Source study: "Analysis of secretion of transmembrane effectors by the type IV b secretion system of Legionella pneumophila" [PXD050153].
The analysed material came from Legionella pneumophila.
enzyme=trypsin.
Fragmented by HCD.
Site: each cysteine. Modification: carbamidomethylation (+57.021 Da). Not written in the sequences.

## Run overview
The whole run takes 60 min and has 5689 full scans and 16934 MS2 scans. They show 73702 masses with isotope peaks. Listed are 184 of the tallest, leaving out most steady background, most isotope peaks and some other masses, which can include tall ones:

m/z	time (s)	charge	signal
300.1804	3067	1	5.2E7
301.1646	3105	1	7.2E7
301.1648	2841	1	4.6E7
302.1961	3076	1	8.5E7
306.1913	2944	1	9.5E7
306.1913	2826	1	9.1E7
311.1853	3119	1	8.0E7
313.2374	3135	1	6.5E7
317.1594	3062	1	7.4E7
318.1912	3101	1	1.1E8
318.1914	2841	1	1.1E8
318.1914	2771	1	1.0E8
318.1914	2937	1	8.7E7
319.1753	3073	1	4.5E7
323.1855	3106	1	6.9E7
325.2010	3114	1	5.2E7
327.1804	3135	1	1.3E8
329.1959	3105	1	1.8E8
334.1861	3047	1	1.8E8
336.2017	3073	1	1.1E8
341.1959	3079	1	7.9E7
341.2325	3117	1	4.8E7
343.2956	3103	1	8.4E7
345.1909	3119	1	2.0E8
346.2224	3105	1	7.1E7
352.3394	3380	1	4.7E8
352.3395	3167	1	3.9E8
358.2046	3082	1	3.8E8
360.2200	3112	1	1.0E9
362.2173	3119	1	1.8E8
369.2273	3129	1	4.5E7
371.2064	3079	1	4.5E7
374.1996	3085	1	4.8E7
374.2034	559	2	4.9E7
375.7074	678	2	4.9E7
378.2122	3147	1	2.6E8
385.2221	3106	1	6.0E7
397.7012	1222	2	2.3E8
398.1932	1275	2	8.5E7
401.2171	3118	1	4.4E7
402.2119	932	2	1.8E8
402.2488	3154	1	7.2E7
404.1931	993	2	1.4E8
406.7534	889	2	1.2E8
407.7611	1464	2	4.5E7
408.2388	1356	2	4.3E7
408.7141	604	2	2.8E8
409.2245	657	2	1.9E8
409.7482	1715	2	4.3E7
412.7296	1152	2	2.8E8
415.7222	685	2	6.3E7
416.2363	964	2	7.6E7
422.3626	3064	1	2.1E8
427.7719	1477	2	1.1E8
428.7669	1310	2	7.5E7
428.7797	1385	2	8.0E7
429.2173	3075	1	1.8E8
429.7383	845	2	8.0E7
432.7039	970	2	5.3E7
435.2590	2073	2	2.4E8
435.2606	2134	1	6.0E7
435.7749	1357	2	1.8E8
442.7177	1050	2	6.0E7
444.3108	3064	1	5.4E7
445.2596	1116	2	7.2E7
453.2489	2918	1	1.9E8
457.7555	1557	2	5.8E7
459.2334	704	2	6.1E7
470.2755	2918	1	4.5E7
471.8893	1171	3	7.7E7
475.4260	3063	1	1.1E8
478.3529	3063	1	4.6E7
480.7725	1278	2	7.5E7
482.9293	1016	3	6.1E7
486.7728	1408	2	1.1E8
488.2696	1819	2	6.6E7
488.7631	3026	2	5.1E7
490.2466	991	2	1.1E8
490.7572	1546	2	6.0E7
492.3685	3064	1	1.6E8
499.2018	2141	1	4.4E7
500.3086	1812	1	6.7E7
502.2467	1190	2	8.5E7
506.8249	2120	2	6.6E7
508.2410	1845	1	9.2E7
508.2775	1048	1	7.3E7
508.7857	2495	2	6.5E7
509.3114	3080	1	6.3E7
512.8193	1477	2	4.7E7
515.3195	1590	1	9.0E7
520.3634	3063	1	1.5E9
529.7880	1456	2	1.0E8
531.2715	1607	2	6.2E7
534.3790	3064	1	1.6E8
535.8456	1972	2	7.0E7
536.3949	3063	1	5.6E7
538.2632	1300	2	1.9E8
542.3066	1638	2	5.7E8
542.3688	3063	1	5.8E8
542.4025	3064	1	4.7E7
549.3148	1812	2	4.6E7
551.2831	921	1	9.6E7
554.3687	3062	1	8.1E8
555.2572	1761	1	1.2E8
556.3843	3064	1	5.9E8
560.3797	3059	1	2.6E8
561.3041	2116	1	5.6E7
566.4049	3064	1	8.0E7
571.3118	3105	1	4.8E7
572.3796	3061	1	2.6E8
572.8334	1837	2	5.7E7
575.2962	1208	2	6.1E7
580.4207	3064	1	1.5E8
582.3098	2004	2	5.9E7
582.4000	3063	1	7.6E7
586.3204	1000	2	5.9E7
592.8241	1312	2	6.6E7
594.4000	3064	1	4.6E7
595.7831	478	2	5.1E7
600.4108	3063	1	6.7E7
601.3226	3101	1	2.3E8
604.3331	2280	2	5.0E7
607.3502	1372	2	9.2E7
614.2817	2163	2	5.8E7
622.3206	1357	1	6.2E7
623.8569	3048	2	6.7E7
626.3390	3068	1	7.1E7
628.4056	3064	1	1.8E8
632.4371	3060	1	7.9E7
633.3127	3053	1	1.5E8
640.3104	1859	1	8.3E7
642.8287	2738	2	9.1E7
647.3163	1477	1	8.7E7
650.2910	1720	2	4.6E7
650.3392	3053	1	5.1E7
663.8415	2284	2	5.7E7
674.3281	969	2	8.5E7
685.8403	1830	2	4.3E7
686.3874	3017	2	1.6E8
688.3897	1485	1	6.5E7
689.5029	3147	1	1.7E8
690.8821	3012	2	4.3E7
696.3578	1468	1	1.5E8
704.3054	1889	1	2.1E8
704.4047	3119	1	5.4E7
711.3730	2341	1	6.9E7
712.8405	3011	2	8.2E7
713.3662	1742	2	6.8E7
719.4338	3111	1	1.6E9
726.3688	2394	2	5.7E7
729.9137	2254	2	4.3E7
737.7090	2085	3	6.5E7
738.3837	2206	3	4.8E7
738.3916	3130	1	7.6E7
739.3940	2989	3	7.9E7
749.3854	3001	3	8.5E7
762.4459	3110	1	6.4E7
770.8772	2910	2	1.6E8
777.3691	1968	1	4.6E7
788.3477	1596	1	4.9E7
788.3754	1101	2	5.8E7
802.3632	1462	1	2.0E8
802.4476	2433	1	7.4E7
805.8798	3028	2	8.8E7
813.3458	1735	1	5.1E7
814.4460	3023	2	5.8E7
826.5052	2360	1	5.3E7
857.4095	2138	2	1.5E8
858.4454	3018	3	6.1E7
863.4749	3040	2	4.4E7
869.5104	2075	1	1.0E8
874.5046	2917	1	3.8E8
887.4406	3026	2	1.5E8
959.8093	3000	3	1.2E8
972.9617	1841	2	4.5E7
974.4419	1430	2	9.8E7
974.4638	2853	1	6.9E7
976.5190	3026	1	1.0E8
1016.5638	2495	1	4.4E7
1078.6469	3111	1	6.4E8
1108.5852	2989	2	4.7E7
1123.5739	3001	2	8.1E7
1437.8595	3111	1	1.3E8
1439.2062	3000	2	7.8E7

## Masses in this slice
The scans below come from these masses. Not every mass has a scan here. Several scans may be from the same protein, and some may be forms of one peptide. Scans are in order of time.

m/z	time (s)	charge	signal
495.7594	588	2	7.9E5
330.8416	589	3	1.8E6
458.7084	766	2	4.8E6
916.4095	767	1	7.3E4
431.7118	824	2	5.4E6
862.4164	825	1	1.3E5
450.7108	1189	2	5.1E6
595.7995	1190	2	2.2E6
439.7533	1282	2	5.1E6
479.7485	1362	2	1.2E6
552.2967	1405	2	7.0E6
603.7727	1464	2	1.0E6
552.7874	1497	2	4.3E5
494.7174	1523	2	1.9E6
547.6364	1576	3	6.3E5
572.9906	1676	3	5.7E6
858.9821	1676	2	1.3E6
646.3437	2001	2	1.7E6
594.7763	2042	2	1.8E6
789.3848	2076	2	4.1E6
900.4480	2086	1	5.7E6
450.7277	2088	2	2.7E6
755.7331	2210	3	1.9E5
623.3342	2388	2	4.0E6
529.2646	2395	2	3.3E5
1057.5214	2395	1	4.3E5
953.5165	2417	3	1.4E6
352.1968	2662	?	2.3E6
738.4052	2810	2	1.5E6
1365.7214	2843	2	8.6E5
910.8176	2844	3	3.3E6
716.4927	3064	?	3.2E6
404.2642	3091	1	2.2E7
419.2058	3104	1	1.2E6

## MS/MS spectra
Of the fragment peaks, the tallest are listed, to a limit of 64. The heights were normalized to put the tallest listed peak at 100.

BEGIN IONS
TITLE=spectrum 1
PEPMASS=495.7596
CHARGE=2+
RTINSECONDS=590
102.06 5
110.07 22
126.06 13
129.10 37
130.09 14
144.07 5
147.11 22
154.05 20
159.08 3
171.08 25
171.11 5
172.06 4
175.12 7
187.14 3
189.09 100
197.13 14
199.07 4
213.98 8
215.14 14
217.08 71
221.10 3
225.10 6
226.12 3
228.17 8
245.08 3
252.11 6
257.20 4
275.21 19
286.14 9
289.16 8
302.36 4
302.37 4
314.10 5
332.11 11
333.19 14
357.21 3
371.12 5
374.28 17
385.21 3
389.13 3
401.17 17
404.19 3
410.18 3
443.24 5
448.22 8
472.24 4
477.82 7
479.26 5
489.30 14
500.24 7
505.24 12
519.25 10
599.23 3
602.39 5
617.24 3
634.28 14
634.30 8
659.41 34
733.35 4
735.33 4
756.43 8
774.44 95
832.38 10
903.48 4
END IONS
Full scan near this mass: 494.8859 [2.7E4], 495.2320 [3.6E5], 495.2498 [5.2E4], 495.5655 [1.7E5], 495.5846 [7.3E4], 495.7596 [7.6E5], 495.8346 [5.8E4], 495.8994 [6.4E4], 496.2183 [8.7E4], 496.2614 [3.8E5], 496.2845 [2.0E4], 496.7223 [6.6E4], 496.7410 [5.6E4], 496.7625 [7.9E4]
Candidates, best first: {"SEDGLDVKK": "very high, 99%"}
Protein: Membrane protein insertase YidC (yidC, Q5ZR81)
Fragment assignments: immonium E 102.06, y1-H2O+ 129.10, y1-NH3+ 130.09, y1+ 147.11, internal GL 171.11, a2+ 189.09, b2-H2O+ 199.07, b2+ 217.08, internal VK 228.17, internal ED 245.08, y2-H2O+ 257.20, y2+ 275.21, internal DGL 286.14, b3-H2O+ 314.10, b3+ 332.11, b4-H2O+ 371.12, y3+ 374.28, internal GLDV 385.21, b4+ 389.13, internal DGLD 401.17, y8-H2O++ 443.24, y4+ 489.30, b6-H2O+ 599.23, y5+ 602.39, b6+ 617.24, y6+ 659.41, y7-H2O+ 756.43, y7+ 774.44, y8+ 903.48
Apparently also in the isolation window: ELASHNPTDADSAR, charge 3, m/z 495.23; its peaks: y1+ 175.12, y3+ 333.19, y4+ 448.22, y5+ 519.25, y6+ 634.28, y7+ 735.33, y8+ 832.38

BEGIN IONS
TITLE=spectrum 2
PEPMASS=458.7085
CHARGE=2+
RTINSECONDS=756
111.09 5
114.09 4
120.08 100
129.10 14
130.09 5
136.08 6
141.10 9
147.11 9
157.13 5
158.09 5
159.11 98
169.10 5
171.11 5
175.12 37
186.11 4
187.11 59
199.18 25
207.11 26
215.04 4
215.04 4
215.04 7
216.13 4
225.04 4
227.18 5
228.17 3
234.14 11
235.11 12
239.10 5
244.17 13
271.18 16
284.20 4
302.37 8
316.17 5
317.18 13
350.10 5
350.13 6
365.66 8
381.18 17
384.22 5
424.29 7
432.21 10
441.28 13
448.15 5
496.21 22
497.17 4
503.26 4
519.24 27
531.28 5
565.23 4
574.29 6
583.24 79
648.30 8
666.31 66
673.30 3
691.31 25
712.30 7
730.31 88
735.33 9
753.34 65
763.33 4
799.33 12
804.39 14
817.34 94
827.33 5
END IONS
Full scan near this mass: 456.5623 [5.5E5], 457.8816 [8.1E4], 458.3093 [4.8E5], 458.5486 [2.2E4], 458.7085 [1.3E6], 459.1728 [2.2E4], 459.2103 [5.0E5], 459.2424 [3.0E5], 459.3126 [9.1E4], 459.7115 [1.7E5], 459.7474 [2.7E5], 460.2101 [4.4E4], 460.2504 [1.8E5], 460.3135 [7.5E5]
Candidates, best first: {"VSFSDM[Oxidation]SK": "very high, 99%"}
Protein: Membrane protein insertase YidC (yidC, Q5ZR81)
Fragment assignments: immonium F 120.08, y1-H2O+ 129.10, y1-NH3+ 130.09, y1+ 147.11, a2+ 159.11, b2-H2O+ 169.10, b2+ 187.11, internal SF-CO 207.11, y2-H2O+ 216.13, y2+ 234.14, internal SF 235.11, b3-H2O+ 316.17, y3-CH4SO+ 317.18, internal SDM[Oxidation] 350.10, internal FSD 350.13, y6++ 365.66, y3+ 381.18, y4-CH4SO+ 432.21, y4+ 496.21, internal FSDM[Oxidation] 497.17, y5-CH4SO+ 519.24, y5-H2O+ 565.23, y5+ 583.24, y6-CH4SO+ 666.31, y6-H2O+ 712.30, y6+ 730.31, y7-CH4SO+ 753.34, y7-H2O+ 799.33, y7+ 817.34

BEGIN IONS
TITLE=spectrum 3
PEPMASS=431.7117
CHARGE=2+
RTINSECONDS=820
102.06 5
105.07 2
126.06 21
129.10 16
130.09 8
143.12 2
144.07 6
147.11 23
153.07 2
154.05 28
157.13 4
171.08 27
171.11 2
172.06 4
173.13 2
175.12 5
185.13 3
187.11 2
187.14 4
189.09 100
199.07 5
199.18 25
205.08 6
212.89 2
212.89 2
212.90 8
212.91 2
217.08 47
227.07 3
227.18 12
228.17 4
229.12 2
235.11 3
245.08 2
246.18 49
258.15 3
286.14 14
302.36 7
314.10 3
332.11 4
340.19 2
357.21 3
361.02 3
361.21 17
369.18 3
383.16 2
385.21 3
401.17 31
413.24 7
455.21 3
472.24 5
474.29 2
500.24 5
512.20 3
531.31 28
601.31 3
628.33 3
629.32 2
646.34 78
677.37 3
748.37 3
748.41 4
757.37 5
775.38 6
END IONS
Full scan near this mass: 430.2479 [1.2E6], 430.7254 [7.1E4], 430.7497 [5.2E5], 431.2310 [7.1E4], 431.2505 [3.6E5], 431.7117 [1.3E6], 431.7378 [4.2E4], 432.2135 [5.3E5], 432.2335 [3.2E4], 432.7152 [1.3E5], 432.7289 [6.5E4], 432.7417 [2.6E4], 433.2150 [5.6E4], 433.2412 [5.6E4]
Relative to scan 1, this peptide measures about 128.10 Da lighter. The peaks in common include scan 1's b2+, b3+ and y1+. Moved by the same mass: scan 1's y3+ to 246.18 (y2+ here), y4+ to 361.21 (y3+ here), y5+ to 474.29 (y4+ here), y6+ to 531.31 (y5+ here), y7+ to 646.34 (y6+ here).
Candidates, best first: {"SEDGLDVK": "very high, 99%"}
Protein: Membrane protein insertase YidC (yidC, Q5ZR81)
Fragment assignments: immonium E 102.06, y1-H2O+ 129.10, y1-NH3+ 130.09, internal GL-CO 143.12, y1+ 147.11, internal GL 171.11, a2+ 189.09, b2-H2O+ 199.07, b2+ 217.08, internal ED-H2O 227.07, y2-H2O+ 228.17, internal LD 229.12, internal ED 245.08, y2+ 246.18, internal DGL 286.14, b3-H2O+ 314.10, b3+ 332.11, y3+ 361.21, internal GLDV 385.21, internal DGLD 401.17, y4+ 474.29, y5+ 531.31, y6-H2O+ 628.33, y6-NH3+ 629.32, y6+ 646.34, y7-H2O+ 757.37, y7+ 775.38

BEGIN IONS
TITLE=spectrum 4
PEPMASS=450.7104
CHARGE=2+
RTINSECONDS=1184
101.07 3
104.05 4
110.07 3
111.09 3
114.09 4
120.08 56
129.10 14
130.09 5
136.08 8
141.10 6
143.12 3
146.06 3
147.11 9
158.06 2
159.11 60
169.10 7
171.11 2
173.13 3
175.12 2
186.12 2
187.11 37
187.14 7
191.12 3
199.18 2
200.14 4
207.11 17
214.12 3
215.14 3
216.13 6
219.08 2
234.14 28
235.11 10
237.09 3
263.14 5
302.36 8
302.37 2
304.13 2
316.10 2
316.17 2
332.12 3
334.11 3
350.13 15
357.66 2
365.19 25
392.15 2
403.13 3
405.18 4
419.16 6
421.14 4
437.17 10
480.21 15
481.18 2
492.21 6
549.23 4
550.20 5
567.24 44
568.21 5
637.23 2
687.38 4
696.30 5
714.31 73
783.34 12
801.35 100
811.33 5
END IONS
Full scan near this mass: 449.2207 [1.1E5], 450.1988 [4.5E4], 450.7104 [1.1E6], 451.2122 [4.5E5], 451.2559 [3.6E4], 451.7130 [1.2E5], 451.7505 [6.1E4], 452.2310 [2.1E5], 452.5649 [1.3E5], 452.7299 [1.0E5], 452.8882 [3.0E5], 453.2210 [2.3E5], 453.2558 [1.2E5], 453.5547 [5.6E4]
Compared with scan 2, this peptide measures about 16.00 Da lighter. Recurring here: that scan's b2+, y1+ and y2+. Moved by the same mass, divided by the ion's charge: scan 2's y3+ to 365.19, y4+ to 480.21, y5+ to 567.24, y6+ to 714.31, y6++ to 357.66.
Candidates, best first: {"VSFSDMSK": "very high, 99%"}
Protein: Membrane protein insertase YidC (yidC, Q5ZR81)
Fragment assignments: immonium M 104.05, immonium F 120.08, y1-H2O+ 129.10, y1-NH3+ 130.09, y1+ 147.11, a2+ 159.11, b2-H2O+ 169.10, b2+ 187.11, internal SF-CO 207.11, y2-H2O+ 216.13, internal MS 219.08, y2+ 234.14, internal SF 235.11, internal SDM-H2O 316.10, b3-H2O+ 316.17, internal FSD-H2O 332.12, internal SDM 334.11, internal FSD 350.13, y6++ 357.66, y3+ 365.19, internal SDMS 421.14, internal SFSD 437.17, y4+ 480.21, internal FSDM 481.18, y5-H2O+ 549.23, y5+ 567.24, y6-H2O+ 696.30, y6+ 714.31, y7-H2O+ 783.34, y7+ 801.35

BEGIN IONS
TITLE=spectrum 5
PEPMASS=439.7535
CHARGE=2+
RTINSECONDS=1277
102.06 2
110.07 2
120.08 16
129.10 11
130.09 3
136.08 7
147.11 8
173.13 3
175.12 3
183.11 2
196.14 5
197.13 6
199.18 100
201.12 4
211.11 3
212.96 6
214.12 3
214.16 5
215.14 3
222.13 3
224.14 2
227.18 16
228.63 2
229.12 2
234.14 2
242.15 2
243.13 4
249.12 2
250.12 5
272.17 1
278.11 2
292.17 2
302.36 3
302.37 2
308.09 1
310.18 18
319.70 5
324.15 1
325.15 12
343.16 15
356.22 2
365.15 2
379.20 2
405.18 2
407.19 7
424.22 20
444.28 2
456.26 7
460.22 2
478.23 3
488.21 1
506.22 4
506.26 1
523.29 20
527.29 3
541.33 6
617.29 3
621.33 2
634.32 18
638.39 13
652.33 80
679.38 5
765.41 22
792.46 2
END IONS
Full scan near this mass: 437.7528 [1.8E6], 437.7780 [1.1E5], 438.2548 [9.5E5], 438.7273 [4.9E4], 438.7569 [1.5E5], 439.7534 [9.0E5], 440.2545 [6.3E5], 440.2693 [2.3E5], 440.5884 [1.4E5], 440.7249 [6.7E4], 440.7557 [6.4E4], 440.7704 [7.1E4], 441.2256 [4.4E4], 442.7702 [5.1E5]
Candidates, best first: {"LIEVNYK": "very high, 99%"}
Protein: Membrane protein insertase YidC (yidC, Q5ZR81)
Fragment assignments: immonium E 102.06, y1-H2O+ 129.10, y1-NH3+ 130.09, immonium Y 136.08, y1+ 147.11, a2+ 199.18, internal EV-CO 201.12, internal EV-H2O 211.11, internal VN 214.12, internal IE-CO 215.14, b2+ 227.18, internal EV 229.12, internal IE 243.13, internal NY-CO 250.12, internal NY 278.11, y2-H2O+ 292.17, y2+ 310.18, internal EVN-H2O 325.15, internal EVN 343.16, b3+ 356.22, y3-NH3+ 407.19, y3+ 424.22, internal EVNY 506.22, y4-NH3+ 506.26, y4+ 523.29, y5-H2O+ 634.32, y5+ 652.33, y6+ 765.41

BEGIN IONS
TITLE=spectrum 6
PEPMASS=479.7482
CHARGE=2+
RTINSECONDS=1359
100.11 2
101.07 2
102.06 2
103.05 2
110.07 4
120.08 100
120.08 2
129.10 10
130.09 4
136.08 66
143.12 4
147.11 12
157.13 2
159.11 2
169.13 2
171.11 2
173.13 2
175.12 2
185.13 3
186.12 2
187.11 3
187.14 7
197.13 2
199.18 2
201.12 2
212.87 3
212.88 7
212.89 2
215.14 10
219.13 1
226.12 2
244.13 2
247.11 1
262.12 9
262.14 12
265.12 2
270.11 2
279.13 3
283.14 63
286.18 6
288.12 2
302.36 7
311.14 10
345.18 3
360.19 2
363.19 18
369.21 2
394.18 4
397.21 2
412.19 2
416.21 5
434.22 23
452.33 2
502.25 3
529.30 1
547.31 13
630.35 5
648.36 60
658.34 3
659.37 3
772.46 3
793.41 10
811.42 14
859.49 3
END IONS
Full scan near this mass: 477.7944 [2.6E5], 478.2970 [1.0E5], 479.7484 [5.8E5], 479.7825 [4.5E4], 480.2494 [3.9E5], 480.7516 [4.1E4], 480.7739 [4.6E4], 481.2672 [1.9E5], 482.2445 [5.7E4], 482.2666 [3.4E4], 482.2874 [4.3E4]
Candidates, best first: {"FYTLATDK": "very high, 99%"}
Protein: Membrane protein insertase YidC (yidC, Q5ZR81)
Fragment assignments: immonium F 120.08, y1-H2O+ 129.10, y1-NH3+ 130.09, immonium Y 136.08, y1+ 147.11, internal LA-CO 157.13, internal LA 185.13, internal TL-CO 187.14, internal TL-H2O 197.13, internal TL 215.14, y2-H2O+ 244.13, internal YT-H2O 247.11, y2+ 262.14, internal YT 265.12, internal ATD-H2O 270.11, a2+ 283.14, internal TLA 286.18, internal ATD 288.12, b2+ 311.14, y3-H2O+ 345.18, y3+ 363.19, b3-H2O+ 394.18, y7-H2O++ 397.21, b3+ 412.19, y4-H2O+ 416.21, y4+ 434.22, y5-H2O+ 529.30, y5+ 547.31, y6-H2O+ 630.35, y6+ 648.36, y7-H2O+ 793.41, y7+ 811.42

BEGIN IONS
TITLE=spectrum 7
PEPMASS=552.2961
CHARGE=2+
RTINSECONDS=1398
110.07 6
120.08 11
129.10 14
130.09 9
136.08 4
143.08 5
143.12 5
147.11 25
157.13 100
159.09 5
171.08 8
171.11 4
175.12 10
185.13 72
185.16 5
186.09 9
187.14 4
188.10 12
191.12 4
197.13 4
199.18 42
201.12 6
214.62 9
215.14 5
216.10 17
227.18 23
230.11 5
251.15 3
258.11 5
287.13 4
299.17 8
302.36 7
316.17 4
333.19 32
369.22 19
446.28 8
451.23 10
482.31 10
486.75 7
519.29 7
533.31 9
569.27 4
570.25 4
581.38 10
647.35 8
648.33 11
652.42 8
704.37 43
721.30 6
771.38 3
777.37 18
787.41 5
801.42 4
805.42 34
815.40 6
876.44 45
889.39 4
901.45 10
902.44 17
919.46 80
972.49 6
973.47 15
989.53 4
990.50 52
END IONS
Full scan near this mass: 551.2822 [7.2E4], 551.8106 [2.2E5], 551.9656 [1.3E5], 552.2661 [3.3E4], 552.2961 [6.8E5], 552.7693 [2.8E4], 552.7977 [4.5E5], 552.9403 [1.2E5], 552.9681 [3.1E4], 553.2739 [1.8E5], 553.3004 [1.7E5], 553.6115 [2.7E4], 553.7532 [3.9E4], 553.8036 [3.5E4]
Candidates, best first: {"IANTGNSLWK": "very high, 99%"}
Protein: Membrane protein insertase YidC (yidC, Q5ZR81)
Fragment assignments: y1-H2O+ 129.10, y1-NH3+ 130.09, y1+ 147.11, a2+ 157.13, immonium W 159.09, b2+ 185.13, internal AN 186.09, internal NT-CO 188.10, internal SL 201.12, internal NT 216.10, internal ANT 287.13, b3+ 299.17, y2-NH3+ 316.17, y2+ 333.19, y3+ 446.28, y8-H2O++ 451.23, y9-H2O++ 486.75, y4+ 533.31, y5+ 647.35, y6+ 704.37, y7-H2O+ 787.41, y7+ 805.42, y8-H2O+ 901.45, y8-NH3+ 902.44, y8+ 919.46, y9-H2O+ 972.49, y9-NH3+ 973.47, y9+ 990.50

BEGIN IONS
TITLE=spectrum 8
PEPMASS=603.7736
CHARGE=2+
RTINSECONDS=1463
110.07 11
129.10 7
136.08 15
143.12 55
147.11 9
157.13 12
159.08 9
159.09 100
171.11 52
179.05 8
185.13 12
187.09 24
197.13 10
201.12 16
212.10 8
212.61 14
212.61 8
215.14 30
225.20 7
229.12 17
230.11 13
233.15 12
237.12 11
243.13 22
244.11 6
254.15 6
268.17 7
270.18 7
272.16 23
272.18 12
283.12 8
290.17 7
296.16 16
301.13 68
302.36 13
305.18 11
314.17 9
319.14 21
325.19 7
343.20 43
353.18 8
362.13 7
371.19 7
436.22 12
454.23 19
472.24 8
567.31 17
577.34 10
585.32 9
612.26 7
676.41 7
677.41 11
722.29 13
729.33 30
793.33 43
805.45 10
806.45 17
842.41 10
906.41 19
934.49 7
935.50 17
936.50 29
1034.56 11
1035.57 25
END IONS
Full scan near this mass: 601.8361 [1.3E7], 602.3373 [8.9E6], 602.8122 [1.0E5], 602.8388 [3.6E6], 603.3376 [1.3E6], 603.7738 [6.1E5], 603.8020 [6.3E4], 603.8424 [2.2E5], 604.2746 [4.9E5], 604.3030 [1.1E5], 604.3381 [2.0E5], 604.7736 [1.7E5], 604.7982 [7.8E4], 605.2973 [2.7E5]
Candidates, best first: {"GGWIAM[Oxidation]QQHY": "moderate, 70%"}
Protein: Membrane protein insertase YidC (yidC, Q5ZR81), if the peptide is right
Fragment assignments: immonium H 110.07, immonium Y 136.08, immonium W 159.09, b3-H2O+ 283.12, b3+ 301.13, y2+ 319.14, y5+ 722.29, y6-CH4SO+ 729.33, y6+ 793.33, y7-CH4SO+ 842.41, y7+ 906.41

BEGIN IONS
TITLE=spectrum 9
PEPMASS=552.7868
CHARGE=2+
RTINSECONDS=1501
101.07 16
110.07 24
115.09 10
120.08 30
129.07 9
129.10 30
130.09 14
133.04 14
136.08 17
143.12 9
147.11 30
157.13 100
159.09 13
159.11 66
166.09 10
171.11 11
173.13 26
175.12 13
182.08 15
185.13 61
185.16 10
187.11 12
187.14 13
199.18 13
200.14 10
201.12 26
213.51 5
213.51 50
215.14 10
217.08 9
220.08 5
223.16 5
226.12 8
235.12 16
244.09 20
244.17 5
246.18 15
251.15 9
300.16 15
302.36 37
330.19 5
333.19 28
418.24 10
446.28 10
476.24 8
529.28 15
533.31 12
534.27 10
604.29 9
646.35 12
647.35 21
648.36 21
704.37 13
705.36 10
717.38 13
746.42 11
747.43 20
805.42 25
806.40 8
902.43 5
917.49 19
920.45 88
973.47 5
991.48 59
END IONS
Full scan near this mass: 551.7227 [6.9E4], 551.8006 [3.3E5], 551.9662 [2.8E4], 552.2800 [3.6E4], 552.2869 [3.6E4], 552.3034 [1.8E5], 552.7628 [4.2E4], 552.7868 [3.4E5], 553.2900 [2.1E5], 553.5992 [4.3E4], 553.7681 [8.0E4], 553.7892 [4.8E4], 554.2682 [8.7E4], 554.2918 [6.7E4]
Relative to scan 7, this peptide measures about 0.98 Da heavier. Shared peaks include that scan's b2+, y1+, y2+, y3+, y4+, y5+, y6+ and y7+. Moved by the same mass: scan 7's b3+ to 300.16, y8+ to 920.45, y9+ to 991.48.
Candidates, best first: {"IAN[Deamidated]TGNSLWK": "very high, 99%"}
Protein: Membrane protein insertase YidC (yidC, Q5ZR81)
Fragment assignments: y1-H2O+ 129.10, y1-NH3+ 130.09, y1+ 147.11, a2+ 157.13, immonium W 159.09, internal SL-CO 173.13, b2+ 185.13, internal SL 201.12, internal N[Deamidated]T 217.08, b3+ 300.16, y2+ 333.19, y3+ 446.28, y4+ 533.31, y5+ 647.35, y6+ 704.37, y7+ 805.42, y8-H2O+ 902.43, y8+ 920.45, y9-H2O+ 973.47, y9+ 991.48

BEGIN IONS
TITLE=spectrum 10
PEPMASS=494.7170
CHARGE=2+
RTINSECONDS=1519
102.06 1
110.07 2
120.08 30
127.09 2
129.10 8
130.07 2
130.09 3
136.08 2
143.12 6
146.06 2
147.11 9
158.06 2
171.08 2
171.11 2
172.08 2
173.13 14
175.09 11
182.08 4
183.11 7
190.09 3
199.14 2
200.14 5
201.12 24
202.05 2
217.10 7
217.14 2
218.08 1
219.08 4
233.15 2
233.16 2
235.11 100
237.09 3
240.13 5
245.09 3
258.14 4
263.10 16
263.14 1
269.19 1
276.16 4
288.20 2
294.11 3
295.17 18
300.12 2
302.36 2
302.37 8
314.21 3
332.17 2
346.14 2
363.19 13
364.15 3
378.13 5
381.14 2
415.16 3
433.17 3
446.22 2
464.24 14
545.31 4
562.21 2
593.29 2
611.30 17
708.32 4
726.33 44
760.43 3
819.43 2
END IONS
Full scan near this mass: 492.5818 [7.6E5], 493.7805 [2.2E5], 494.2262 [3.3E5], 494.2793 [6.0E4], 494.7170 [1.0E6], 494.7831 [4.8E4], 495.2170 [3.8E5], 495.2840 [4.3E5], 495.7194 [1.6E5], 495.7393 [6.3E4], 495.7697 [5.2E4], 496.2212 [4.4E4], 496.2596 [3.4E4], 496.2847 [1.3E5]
Candidates, best first: {"DFDFTSEK": "very high, 99%"}
Protein: Membrane protein insertase YidC (yidC, Q5ZR81)
Fragment assignments: immonium E 102.06, immonium F 120.08, y1-H2O+ 129.10, y1-NH3+ 130.09, y1+ 147.11, a2+ 235.11, b2-H2O+ 245.09, y2-H2O+ 258.14, b2+ 263.10, y2+ 276.16, internal DFT-H2O 346.14, y3+ 363.19, internal DFT 364.15, b3+ 378.13, y4-H2O+ 446.22, y4+ 464.24, y5-H2O+ 593.29, y5+ 611.30, y6-H2O+ 708.32, y6+ 726.33

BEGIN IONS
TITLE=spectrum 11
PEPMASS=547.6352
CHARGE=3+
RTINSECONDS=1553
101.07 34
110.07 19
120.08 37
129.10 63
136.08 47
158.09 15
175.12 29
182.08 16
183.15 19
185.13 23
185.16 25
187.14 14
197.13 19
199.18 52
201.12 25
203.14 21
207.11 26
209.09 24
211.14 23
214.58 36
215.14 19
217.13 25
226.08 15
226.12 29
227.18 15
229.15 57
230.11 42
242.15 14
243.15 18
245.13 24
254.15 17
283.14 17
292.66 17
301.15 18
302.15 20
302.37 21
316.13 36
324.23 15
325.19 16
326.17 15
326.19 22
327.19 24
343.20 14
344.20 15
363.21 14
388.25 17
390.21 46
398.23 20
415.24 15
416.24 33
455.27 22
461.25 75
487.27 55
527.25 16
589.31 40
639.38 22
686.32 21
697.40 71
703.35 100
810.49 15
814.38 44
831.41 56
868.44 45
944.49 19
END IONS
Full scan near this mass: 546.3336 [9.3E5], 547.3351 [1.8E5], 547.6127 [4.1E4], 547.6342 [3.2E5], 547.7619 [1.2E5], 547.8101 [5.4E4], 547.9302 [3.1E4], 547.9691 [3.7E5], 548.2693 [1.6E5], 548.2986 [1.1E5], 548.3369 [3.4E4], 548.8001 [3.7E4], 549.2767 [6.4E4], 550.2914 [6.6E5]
Candidates, best first: {"NKPFPLLQNQASQR": "very high, 99%"}
Protein: Membrane protein insertase YidC (yidC, Q5ZR81)
Fragment assignments: immonium Q 101.07, immonium F 120.08, y1-NH3+ 158.09, y1+ 175.12, b2-NH3+ 226.12, b2+ 243.15, b5++ 292.66, internal PLL 324.23, y3+ 390.21, internal PFPL 455.27, y4+ 461.25, b4+ 487.27, y5+ 589.31, y6-NH3+ 686.32, b6+ 697.40, y6+ 703.35, b7+ 810.49, y7-NH3+ 814.38, y7+ 831.41, y8+ 944.49

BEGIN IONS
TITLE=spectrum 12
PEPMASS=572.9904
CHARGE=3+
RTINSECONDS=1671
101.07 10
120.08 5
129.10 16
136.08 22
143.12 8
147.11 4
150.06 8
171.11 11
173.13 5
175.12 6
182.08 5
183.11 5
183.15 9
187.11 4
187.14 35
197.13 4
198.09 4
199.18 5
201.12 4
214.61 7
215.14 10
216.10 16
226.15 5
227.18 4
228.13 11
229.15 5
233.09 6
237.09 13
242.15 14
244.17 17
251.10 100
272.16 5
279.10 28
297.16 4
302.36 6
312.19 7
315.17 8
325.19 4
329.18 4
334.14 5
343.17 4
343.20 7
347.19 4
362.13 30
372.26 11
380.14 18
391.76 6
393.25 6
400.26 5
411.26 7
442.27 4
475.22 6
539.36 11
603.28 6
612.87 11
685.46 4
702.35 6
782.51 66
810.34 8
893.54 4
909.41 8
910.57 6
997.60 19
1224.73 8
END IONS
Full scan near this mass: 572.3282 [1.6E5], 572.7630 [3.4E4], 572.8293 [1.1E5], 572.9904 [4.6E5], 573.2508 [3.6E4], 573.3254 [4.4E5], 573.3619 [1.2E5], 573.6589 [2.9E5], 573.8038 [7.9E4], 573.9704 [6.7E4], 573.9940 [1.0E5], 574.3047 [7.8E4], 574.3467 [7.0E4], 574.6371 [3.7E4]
Candidates, best first: {"DYTIGAVSQPITVKPK": "very high, 99%"}
Protein: Membrane protein insertase YidC (yidC, Q5ZR81)
Fragment assignments: immonium Q 101.07, y1-H2O+ 129.10, immonium Y 136.08, internal IG-CO 143.12, y1+ 147.11, internal IG 171.11, internal TV-CO 173.13, internal TV-H2O 183.11, internal VS 187.11, internal TI-CO 187.14, internal TI-H2O 197.13, internal SQ-H2O 198.09, internal TV 201.12, internal TI 215.14, internal SQ 216.10, y2-H2O+ 226.15, internal GAV 228.13, internal IGA 242.15, y2+ 244.17, a2+ 251.10, internal TIG 272.16, b2+ 279.10, internal VSQ-H2O 297.16, internal PIT 312.19, internal VSQ 315.17, internal TIGA 343.20, b3-H2O+ 362.13, y3+ 372.26, b3+ 380.14, y7++ 391.76, internal PITV 411.26, b4-H2O+ 475.22, internal PITVK 539.36, b6-H2O+ 603.28, y12++ 612.87, y6+ 685.46, b7-H2O+ 702.35, y7+ 782.51, y8-NH3+ 893.54, y8+ 910.57, y9+ 997.60, y12+ 1224.73

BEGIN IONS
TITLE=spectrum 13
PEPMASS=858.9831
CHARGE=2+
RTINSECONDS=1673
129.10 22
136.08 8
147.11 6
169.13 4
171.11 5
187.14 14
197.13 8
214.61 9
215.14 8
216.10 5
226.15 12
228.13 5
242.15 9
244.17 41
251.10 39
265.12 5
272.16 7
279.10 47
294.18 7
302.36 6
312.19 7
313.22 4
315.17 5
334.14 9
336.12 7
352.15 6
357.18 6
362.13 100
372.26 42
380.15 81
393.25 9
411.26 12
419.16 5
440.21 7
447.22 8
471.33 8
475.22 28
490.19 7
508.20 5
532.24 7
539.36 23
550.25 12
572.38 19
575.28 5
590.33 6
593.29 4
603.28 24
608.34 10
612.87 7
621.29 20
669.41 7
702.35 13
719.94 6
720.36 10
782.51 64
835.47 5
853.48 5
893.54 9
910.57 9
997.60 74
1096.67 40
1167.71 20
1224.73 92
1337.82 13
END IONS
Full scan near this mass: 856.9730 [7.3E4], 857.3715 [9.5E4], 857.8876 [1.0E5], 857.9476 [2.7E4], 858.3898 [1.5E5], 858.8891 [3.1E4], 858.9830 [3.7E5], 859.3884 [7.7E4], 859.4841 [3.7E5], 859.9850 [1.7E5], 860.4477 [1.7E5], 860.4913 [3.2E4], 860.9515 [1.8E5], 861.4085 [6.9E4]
Same neutral mass as scan 12, in a different charge state and at about the same time. The peaks in common include that scan's y1+, y2+, y3+, y7+, y8+, y9+, y12+ and y12++.
Candidates, best first: {"DYTIGAVSQPITVKPK": "very high, 99%"}
Protein: Membrane protein insertase YidC (yidC, Q5ZR81)
Fragment assignments: y1-H2O+ 129.10, immonium Y 136.08, y1+ 147.11, internal IG 171.11, internal TI-CO 187.14, internal TI-H2O 197.13, internal TI 215.14, internal SQ 216.10, y2-H2O+ 226.15, internal GAV 228.13, internal IGA 242.15, y2+ 244.17, a2+ 251.10, internal YT 265.12, internal TIG 272.16, b2+ 279.10, internal PIT-H2O 294.18, internal PIT 312.19, internal VSQ 315.17, a3+ 352.15, b3-H2O+ 362.13, y3+ 372.26, b3+ 380.15, internal PITV 411.26, y4+ 471.33, b4-H2O+ 475.22, b5-H2O+ 532.24, internal PITVK 539.36, b5+ 550.25, y5+ 572.38, a6+ 593.29, b6-H2O+ 603.28, y12++ 612.87, b6+ 621.29, y13++ 669.41, b7-H2O+ 702.35, y14++ 719.94, b7+ 720.36, y7+ 782.51, y8-NH3+ 893.54, y8+ 910.57, y9+ 997.60, y10+ 1096.67, y11+ 1167.71, y12+ 1224.73, y13+ 1337.82

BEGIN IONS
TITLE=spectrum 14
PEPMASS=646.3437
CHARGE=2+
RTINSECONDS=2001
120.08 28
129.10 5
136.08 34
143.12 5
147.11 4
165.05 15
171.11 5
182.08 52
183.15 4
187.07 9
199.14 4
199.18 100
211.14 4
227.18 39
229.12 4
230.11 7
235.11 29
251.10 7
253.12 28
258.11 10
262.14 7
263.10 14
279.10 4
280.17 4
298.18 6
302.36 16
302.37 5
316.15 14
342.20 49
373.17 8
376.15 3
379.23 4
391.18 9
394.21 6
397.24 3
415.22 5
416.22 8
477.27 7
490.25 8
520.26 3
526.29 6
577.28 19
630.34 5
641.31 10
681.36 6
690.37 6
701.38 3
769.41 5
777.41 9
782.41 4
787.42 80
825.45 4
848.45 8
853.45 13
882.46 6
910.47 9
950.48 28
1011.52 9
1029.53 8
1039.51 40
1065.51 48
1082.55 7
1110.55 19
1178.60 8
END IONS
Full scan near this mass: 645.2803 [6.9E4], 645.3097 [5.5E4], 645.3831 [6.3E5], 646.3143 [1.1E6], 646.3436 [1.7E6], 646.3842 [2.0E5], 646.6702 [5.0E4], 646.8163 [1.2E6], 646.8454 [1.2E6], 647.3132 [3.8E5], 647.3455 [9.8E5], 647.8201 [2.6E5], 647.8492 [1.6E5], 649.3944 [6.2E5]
Candidates, best first: {"LLDYPLSVEDK": "very high, 99%"}
Protein: Membrane protein insertase YidC (yidC, Q5ZR81)
Fragment assignments: y1-H2O+ 129.10, immonium Y 136.08, y1+ 147.11, internal PL-CO 183.15, a2+ 199.18, internal PL 211.14, b2+ 227.18, internal LD 229.12, internal DY-CO 251.10, y2+ 262.14, internal DY 279.10, internal PLS-H2O 280.17, internal PLS 298.18, internal SVE 316.15, b3+ 342.20, y3-H2O+ 373.17, internal DYP 376.15, y3+ 391.18, y7++ 394.21, internal PLSV 397.24, y4+ 490.25, internal PLSVE 526.29, y5+ 577.28, internal PLSVED 641.31, y6+ 690.37, y7-H2O+ 769.41, y7+ 787.42, y8+ 950.48, y9+ 1065.51, y10+ 1178.60

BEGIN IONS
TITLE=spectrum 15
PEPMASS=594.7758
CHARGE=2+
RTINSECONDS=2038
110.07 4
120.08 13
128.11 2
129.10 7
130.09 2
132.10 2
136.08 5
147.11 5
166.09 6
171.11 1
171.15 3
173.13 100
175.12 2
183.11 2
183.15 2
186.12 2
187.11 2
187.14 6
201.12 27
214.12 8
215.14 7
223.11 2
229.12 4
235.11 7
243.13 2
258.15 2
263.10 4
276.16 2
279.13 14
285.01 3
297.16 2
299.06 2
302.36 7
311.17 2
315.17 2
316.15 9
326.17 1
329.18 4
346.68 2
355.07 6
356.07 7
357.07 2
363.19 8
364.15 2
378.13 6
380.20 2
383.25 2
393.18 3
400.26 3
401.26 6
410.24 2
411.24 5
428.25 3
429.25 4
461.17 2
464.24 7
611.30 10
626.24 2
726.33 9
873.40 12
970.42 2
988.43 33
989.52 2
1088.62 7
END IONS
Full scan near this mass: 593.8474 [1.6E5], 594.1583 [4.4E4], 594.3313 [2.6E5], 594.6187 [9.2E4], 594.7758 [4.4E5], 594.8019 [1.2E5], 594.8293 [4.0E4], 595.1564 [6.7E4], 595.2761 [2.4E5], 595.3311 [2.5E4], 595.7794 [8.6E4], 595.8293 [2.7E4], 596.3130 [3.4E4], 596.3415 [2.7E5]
Compared with scan 10, the neutral mass is about 200.12 Da heavier. Recurring here: that scan's y1+, y2+, y3+, y4+, y5+ and y6+.
Candidates, best first: {"SLDFDFTSEK": "very high, 99%"}
Protein: Membrane protein insertase YidC (yidC, Q5ZR81)
Fragment assignments: immonium F 120.08, y1-H2O+ 129.10, y1-NH3+ 130.09, y1+ 147.11, a2+ 173.13, b2-H2O+ 183.11, b2+ 201.12, internal LD 229.12, internal DF-CO 235.11, y2-H2O+ 258.15, internal DF 263.10, y2+ 276.16, b3+ 316.15, y3+ 363.19, internal DFT 364.15, internal DFD 378.13, y4+ 464.24, y5+ 611.30, y6+ 726.33, y7+ 873.40, y8-H2O+ 970.42, y8+ 988.43

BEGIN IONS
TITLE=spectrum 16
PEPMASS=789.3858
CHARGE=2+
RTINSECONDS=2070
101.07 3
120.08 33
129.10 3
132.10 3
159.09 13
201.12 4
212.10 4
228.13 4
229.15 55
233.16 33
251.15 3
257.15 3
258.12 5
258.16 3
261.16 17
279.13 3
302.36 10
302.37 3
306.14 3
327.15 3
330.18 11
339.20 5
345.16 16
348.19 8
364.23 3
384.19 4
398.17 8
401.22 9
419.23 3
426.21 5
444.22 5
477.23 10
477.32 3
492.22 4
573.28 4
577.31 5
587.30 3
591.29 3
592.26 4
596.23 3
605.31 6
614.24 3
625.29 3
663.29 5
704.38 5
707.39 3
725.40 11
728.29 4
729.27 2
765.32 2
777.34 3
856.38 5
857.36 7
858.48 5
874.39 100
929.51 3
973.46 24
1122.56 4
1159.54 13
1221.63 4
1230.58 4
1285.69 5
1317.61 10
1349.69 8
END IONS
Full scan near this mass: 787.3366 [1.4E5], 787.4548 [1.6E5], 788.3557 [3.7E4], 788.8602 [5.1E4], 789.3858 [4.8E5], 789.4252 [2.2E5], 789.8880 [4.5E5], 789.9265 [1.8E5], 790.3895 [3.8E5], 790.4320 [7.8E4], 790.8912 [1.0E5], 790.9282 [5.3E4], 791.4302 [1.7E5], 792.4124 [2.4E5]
Candidates, best first: {"FLSAWVPNADSENK": "very high, 99%"}
Protein: Membrane protein insertase YidC (yidC, Q5ZR81)
Fragment assignments: immonium F 120.08, y1-H2O+ 129.10, immonium W 159.09, internal LS 201.12, internal PN 212.10, a2+ 233.16, internal AW 258.12, b2+ 261.16, internal SAW-H2O 327.15, b3-H2O+ 330.18, internal SAW 345.16, b3+ 348.19, internal PNAD 398.17, b4-H2O+ 401.22, b4+ 419.23, internal SAWV 444.22, y4+ 477.23, a5+ 577.31, b5-H2O+ 587.30, y5+ 592.26, b5+ 605.31, internal PNADSE 614.24, y6+ 663.29, b6+ 704.38, y7+ 777.34, y8-H2O+ 856.38, y8-NH3+ 857.36, y8+ 874.39, y9+ 973.46, y10+ 1159.54, y11+ 1230.58, b12+ 1317.61

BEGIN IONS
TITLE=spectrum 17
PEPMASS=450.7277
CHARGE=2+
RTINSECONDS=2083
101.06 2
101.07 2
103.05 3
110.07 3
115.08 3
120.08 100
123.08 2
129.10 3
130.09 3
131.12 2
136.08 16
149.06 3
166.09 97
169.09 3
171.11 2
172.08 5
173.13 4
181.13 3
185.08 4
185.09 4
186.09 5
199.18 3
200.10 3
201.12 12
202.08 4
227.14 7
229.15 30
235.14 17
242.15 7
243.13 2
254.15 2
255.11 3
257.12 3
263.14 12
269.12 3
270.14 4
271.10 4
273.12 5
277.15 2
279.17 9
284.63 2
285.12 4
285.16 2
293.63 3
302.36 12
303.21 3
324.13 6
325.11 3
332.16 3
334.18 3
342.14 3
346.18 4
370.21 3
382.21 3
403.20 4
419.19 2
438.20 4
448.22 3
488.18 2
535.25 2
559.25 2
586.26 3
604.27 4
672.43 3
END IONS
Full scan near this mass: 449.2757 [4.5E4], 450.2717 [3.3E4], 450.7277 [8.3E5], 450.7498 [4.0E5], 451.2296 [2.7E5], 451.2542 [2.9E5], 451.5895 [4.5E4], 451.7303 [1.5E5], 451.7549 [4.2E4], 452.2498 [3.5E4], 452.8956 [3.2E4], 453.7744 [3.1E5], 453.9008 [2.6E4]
Candidates, best first: {"YVANSSLF": "very high, 98%"}
Protein: Membrane protein insertase YidC (yidC, Q5ZR81)
Fragment assignments: immonium F 120.08, immonium Y 136.08, y1+ 166.09, internal VA 171.11, internal SL-CO 173.13, internal AN 186.09, internal SL 201.12, internal NS 202.08, a2+ 235.14, internal ANS-H2O 255.11, b2+ 263.14, internal ANS 273.12, y2+ 279.17, internal VAN 285.16, b3+ 334.18, b4+ 448.22, b5+ 535.25, b6-H2O+ 604.27

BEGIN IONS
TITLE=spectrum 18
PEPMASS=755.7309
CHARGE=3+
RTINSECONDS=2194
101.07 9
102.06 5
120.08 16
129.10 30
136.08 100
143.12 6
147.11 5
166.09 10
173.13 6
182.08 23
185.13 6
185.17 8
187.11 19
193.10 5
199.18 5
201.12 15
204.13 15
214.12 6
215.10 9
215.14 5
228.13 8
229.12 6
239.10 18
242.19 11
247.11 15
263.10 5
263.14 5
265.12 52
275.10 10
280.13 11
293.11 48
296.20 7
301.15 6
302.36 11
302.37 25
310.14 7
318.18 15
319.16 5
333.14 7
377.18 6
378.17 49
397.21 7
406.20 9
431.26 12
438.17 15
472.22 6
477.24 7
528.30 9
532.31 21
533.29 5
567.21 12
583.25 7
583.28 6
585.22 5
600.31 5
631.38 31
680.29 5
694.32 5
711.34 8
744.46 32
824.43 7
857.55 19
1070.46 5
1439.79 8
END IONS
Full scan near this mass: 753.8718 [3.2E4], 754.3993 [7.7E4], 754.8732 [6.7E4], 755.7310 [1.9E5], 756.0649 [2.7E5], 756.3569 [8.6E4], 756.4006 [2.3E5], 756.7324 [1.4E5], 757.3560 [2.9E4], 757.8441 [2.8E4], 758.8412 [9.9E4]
Candidates, best first: {"EYYELKPDQNQLIVTLNGK": "very high, 99%"}
Protein: Membrane protein insertase YidC (yidC, Q5ZR81)
Fragment assignments: immonium Q 101.07, a1+ 102.06, y1-H2O+ 129.10, immonium Y 136.08, y1+ 147.11, internal VT-CO 173.13, y2-NH3+ 187.11, internal VT 201.12, y2+ 204.13, internal TL 215.14, internal LN 228.13, internal LK 242.19, a2+ 265.12, b2-H2O+ 275.10, b2+ 293.11, y3-NH3+ 301.15, y3+ 318.18, internal YEL 406.20, y4+ 431.26, b3-H2O+ 438.17, y5+ 532.31, b4-H2O+ 567.21, internal PDQNQ 583.25, b4+ 585.22, y6+ 631.38, b5-H2O+ 680.29, y7+ 744.46, y8+ 857.55, y13+ 1439.79

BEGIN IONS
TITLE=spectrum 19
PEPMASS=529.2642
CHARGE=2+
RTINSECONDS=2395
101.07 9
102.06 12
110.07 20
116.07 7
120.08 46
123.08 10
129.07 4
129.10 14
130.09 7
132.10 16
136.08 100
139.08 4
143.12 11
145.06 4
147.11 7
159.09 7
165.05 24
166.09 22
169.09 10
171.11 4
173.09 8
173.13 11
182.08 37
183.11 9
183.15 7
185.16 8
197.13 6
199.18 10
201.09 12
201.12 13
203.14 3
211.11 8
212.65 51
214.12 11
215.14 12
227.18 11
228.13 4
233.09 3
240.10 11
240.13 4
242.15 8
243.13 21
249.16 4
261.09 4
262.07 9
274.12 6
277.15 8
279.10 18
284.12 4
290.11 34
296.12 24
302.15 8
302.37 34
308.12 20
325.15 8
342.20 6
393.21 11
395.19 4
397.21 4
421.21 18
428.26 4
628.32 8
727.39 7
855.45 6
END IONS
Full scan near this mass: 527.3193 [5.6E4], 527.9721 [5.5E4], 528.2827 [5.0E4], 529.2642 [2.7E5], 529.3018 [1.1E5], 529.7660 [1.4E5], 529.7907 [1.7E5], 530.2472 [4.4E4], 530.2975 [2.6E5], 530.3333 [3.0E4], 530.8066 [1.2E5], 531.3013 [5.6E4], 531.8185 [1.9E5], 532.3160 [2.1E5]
Candidates, best first: {"GSYLIEVNY": "very high, 99%"}
Protein: Membrane protein insertase YidC (yidC, Q5ZR81)
Fragment assignments: immonium E 102.06, immonium Y 136.08, b2+ 145.06, y1+ 182.08, y2-NH3+ 279.10, b3-H2O+ 290.11, y2+ 296.12, b3+ 308.12, internal IEV 342.20, a4+ 393.21, y3+ 395.19, b4+ 421.21

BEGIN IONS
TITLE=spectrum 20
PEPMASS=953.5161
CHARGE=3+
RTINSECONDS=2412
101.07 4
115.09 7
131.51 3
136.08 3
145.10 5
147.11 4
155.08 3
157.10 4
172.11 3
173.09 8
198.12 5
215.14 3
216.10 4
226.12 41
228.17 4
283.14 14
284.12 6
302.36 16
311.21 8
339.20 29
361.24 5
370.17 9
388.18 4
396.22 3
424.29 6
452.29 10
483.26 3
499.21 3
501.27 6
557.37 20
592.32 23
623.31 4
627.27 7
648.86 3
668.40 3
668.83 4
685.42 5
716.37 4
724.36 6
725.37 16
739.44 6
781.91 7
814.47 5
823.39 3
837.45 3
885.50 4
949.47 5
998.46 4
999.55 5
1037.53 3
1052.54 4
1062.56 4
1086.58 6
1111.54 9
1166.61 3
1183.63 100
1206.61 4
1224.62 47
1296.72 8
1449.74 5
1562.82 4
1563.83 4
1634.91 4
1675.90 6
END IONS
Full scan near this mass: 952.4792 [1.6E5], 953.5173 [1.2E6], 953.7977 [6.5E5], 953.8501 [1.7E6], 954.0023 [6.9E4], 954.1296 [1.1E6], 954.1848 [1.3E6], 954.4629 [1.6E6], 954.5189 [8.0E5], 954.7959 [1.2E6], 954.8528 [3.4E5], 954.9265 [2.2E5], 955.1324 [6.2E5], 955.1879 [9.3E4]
Candidates, best first: {"TASQLTSDGHLLPQIIPSNAEQPVTLK": "very high, 99%"}
Protein: Membrane protein insertase YidC (yidC, Q5ZR81)
Fragment assignments: immonium Q 101.07, a2+ 145.10, y1+ 147.11, b2-H2O+ 155.08, b2+ 173.09, internal PQ-CO 198.12, internal LT 215.14, internal SQ 216.10, internal PQ 226.12, internal LPQ 339.20, y3+ 361.24, b4-H2O+ 370.17, b4+ 388.18, internal LLPQ 452.29, b5-H2O+ 483.26, internal PSNAE 499.21, b5+ 501.27, y5+ 557.37, y11++ 592.32, internal PSNAEQ 627.27, y12++ 648.86, y6-NH3+ 668.40, y6+ 685.42, b14-H2O++ 716.37, b14++ 725.37, b15++ 781.91, y7+ 814.47, y8+ 885.50, b10+ 998.46, y9+ 999.55, y10+ 1086.58, b11+ 1111.54, y11-NH3+ 1166.61, y11+ 1183.63, b12-H2O+ 1206.61, b12+ 1224.62, y12+ 1296.72, b14+ 1449.74, b15+ 1562.82, b15+ M+1 1563.83, y15+ 1634.91, b16+ 1675.90

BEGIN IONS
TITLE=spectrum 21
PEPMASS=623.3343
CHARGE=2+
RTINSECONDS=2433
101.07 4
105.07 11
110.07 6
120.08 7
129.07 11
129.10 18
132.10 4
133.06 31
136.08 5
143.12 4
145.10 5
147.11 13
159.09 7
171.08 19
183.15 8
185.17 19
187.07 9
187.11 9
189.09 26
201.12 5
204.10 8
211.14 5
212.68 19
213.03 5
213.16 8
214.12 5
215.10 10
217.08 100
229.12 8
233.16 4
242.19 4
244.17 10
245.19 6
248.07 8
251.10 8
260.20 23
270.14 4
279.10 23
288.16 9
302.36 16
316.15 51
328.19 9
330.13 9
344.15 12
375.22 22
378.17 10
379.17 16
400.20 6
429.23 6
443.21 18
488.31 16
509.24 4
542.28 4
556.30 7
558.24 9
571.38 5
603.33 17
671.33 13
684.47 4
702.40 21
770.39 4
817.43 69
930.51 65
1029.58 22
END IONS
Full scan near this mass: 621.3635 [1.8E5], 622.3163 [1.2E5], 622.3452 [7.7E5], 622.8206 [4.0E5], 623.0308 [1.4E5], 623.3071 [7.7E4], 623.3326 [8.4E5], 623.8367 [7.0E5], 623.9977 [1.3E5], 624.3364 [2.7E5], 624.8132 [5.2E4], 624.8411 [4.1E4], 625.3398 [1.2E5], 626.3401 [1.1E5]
Candidates, best first: {"TDVLDVDIDLK": "very high, 99%"}
Protein: Membrane protein insertase YidC (yidC, Q5ZR81)
Fragment assignments: y1-H2O+ 129.10, y1+ 147.11, internal VL-CO 185.17, internal DV-CO 187.11, a2+ 189.09, internal LD-CO 201.12, internal VL 213.16, internal DV 215.10, b2+ 217.08, internal LD 229.12, y2-H2O+ 242.19, y2+ 260.20, a3+ 288.16, b3+ 316.15, internal DVL 328.19, internal DVD 330.13, internal DID 344.15, y3+ 375.22, b4+ 429.23, internal DVLD 443.21, y4+ 488.31, y5+ 603.33, y6+ 702.40, y7+ 817.43, y8+ 930.51, y9+ 1029.58

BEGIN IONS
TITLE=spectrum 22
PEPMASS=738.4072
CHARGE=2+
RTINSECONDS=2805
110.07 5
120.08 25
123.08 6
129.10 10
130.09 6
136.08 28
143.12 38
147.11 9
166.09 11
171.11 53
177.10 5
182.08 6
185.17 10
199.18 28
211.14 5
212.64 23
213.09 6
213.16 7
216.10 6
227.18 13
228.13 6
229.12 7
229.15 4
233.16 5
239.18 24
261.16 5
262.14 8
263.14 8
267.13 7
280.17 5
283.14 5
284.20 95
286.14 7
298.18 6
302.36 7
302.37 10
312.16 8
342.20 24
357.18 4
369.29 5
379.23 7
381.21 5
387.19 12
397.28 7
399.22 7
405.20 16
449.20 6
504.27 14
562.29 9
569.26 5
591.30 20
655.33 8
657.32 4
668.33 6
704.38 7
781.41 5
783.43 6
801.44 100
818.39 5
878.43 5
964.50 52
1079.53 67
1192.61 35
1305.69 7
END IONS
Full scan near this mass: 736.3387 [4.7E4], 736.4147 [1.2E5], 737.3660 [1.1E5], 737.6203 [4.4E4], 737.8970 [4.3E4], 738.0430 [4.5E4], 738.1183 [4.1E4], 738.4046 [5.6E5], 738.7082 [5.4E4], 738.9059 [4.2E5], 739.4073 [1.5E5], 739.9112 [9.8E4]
Candidates, best first: {"GLLLDYPLSVE[Methyl]DK": "high, 90%"}
Protein: Membrane protein insertase YidC (yidC, Q5ZR81)
Fragment assignments: y1-H2O+ 129.10, y1-NH3+ 130.09, immonium Y 136.08, a2+ 143.12, y1+ 147.11, b2+ 171.11, internal LL-CO 199.18, internal PL 211.14, internal LL 227.18, internal LD 229.12, y2+ 262.14, internal PLS-H2O 280.17, b3+ 284.20, internal PLS 298.18, internal LLD 342.20, a4+ 369.29, y3-H2O+ 387.19, b4+ 397.28, y3+ 405.20, y4+ 504.27, y5+ 591.30, internal PLSVE[Methyl]D 655.33, y6+ 704.38, y7-H2O+ 783.43, y7+ 801.44, y8+ 964.50, y9+ 1079.53, y10+ 1192.61, y11+ 1305.69

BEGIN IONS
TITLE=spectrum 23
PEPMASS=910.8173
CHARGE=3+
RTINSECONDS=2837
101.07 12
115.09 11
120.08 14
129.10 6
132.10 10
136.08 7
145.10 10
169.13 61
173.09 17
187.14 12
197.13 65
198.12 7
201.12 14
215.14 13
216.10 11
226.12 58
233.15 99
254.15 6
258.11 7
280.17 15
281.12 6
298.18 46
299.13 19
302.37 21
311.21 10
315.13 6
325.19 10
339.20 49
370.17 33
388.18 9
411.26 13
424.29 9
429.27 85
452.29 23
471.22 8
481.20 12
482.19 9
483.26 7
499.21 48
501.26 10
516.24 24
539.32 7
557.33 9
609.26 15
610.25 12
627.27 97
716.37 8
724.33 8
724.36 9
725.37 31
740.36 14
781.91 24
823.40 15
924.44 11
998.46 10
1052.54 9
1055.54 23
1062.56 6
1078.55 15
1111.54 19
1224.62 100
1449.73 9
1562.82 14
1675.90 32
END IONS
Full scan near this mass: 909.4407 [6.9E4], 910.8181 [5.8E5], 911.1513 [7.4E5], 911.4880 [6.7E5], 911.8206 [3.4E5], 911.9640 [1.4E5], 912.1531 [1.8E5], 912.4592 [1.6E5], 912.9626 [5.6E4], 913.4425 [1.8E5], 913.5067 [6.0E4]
Against scan 20, this peptide measures about 128.10 Da lighter. Recurring here: that scan's b10+, b11+, b12+, b14+, b14++, b15+, b15++ and b16+. Shifted by that mass: that scan's y3+ to 233.15 (y2+ here), y5+ to 429.27 (y4+ here), y6+ to 557.33 (y5+ here), y11+ to 1055.54 (y10+ here).
Candidates, best first: {"TASQLTSDGHLLPQIIPSNAEQPVTL": "very high, 99%"}
Protein: Membrane protein insertase YidC (yidC, Q5ZR81)
Fragment assignments: immonium Q 101.07, y1+ 132.10, a2+ 145.10, internal PV-CO 169.13, b2+ 173.09, internal PV 197.13, internal PQ-CO 198.12, internal VT 201.12, y2-H2O+ 215.14, internal SQ 216.10, internal PQ 226.12, y2+ 233.15, internal EQ 258.11, internal IPS-H2O 280.17, internal PSN-H2O 281.12, internal IPS 298.18, internal PSN 299.13, internal NAE 315.13, internal QPV 325.19, internal LPQ 339.20, b4-H2O+ 370.17, b4+ 388.18, y4-H2O+ 411.26, y4+ 429.27, internal LLPQ 452.29, b5-H2O+ 483.26, internal PSNAE 499.21, b5+ 501.26, y5-H2O+ 539.32, y5+ 557.33, internal PSNAEQ 627.27, b14-H2O++ 716.37, b14++ 725.37, b15++ 781.91, b10+ 998.46, y10+ 1055.54, b21-H2O++ 1078.55, b11+ 1111.54, b12+ 1224.62, b14+ 1449.73, b15+ 1562.82, b16+ 1675.90

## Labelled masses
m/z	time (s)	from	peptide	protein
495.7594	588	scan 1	SEDGLDVKK	yidC
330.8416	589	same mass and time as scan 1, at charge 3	SEDGLDVKK	yidC
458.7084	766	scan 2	VSFSDM[Oxidation]SK	yidC
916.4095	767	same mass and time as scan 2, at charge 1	VSFSDM[Oxidation]SK	yidC
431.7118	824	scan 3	SEDGLDVK	yidC
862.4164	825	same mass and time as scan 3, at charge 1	SEDGLDVK	yidC
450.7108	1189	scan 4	VSFSDMSK	yidC
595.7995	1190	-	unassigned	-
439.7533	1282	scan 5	LIEVNYK	yidC
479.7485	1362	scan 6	FYTLATDK	yidC
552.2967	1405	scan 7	IANTGNSLWK	yidC
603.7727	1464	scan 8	GGWIAM[Oxidation]QQHY (uncertain)	yidC, if the peptide is right
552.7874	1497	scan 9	IAN[Deamidated]TGNSLWK	yidC
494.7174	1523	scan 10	DFDFTSEK	yidC
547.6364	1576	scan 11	NKPFPLLQNQASQR	yidC
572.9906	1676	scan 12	DYTIGAVSQPITVKPK	yidC
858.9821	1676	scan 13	DYTIGAVSQPITVKPK	yidC
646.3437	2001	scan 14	LLDYPLSVEDK	yidC
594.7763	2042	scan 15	SLDFDFTSEK	yidC
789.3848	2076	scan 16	FLSAWVPNADSENK	yidC
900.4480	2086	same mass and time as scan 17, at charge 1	YVANSSLF	yidC
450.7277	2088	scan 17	YVANSSLF	yidC
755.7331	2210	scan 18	EYYELKPDQNQLIVTLNGK	yidC
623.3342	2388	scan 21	TDVLDVDIDLK	yidC
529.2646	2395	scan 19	GSYLIEVNY	yidC
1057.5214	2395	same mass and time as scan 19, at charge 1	GSYLIEVNY	yidC
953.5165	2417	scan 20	TASQLTSDGHLLPQIIPSNAEQPVTLK	yidC
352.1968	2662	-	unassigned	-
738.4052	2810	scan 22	GLLLDYPLSVE[Methyl]DK	yidC
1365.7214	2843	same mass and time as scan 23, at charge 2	TASQLTSDGHLLPQIIPSNAEQPVTL	yidC
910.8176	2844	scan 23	TASQLTSDGHLLPQIIPSNAEQPVTL	yidC
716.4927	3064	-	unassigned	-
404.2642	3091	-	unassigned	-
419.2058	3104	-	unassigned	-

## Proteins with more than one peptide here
- Scans 1, 2, 3, 4, 5, 6, 7, 9, 10, 11, 12, 13, 14, 15, 16, 17, 18, 19, 20, 21, 22 and 23: 19 peptides of Membrane protein insertase YidC (yidC, Q5ZR81). These scans cover residues 37-63, 79-89, 96-130, 139-176, 183-202, 243-250 and 269-306 of its 556 residues. Scan 8 may belong here too.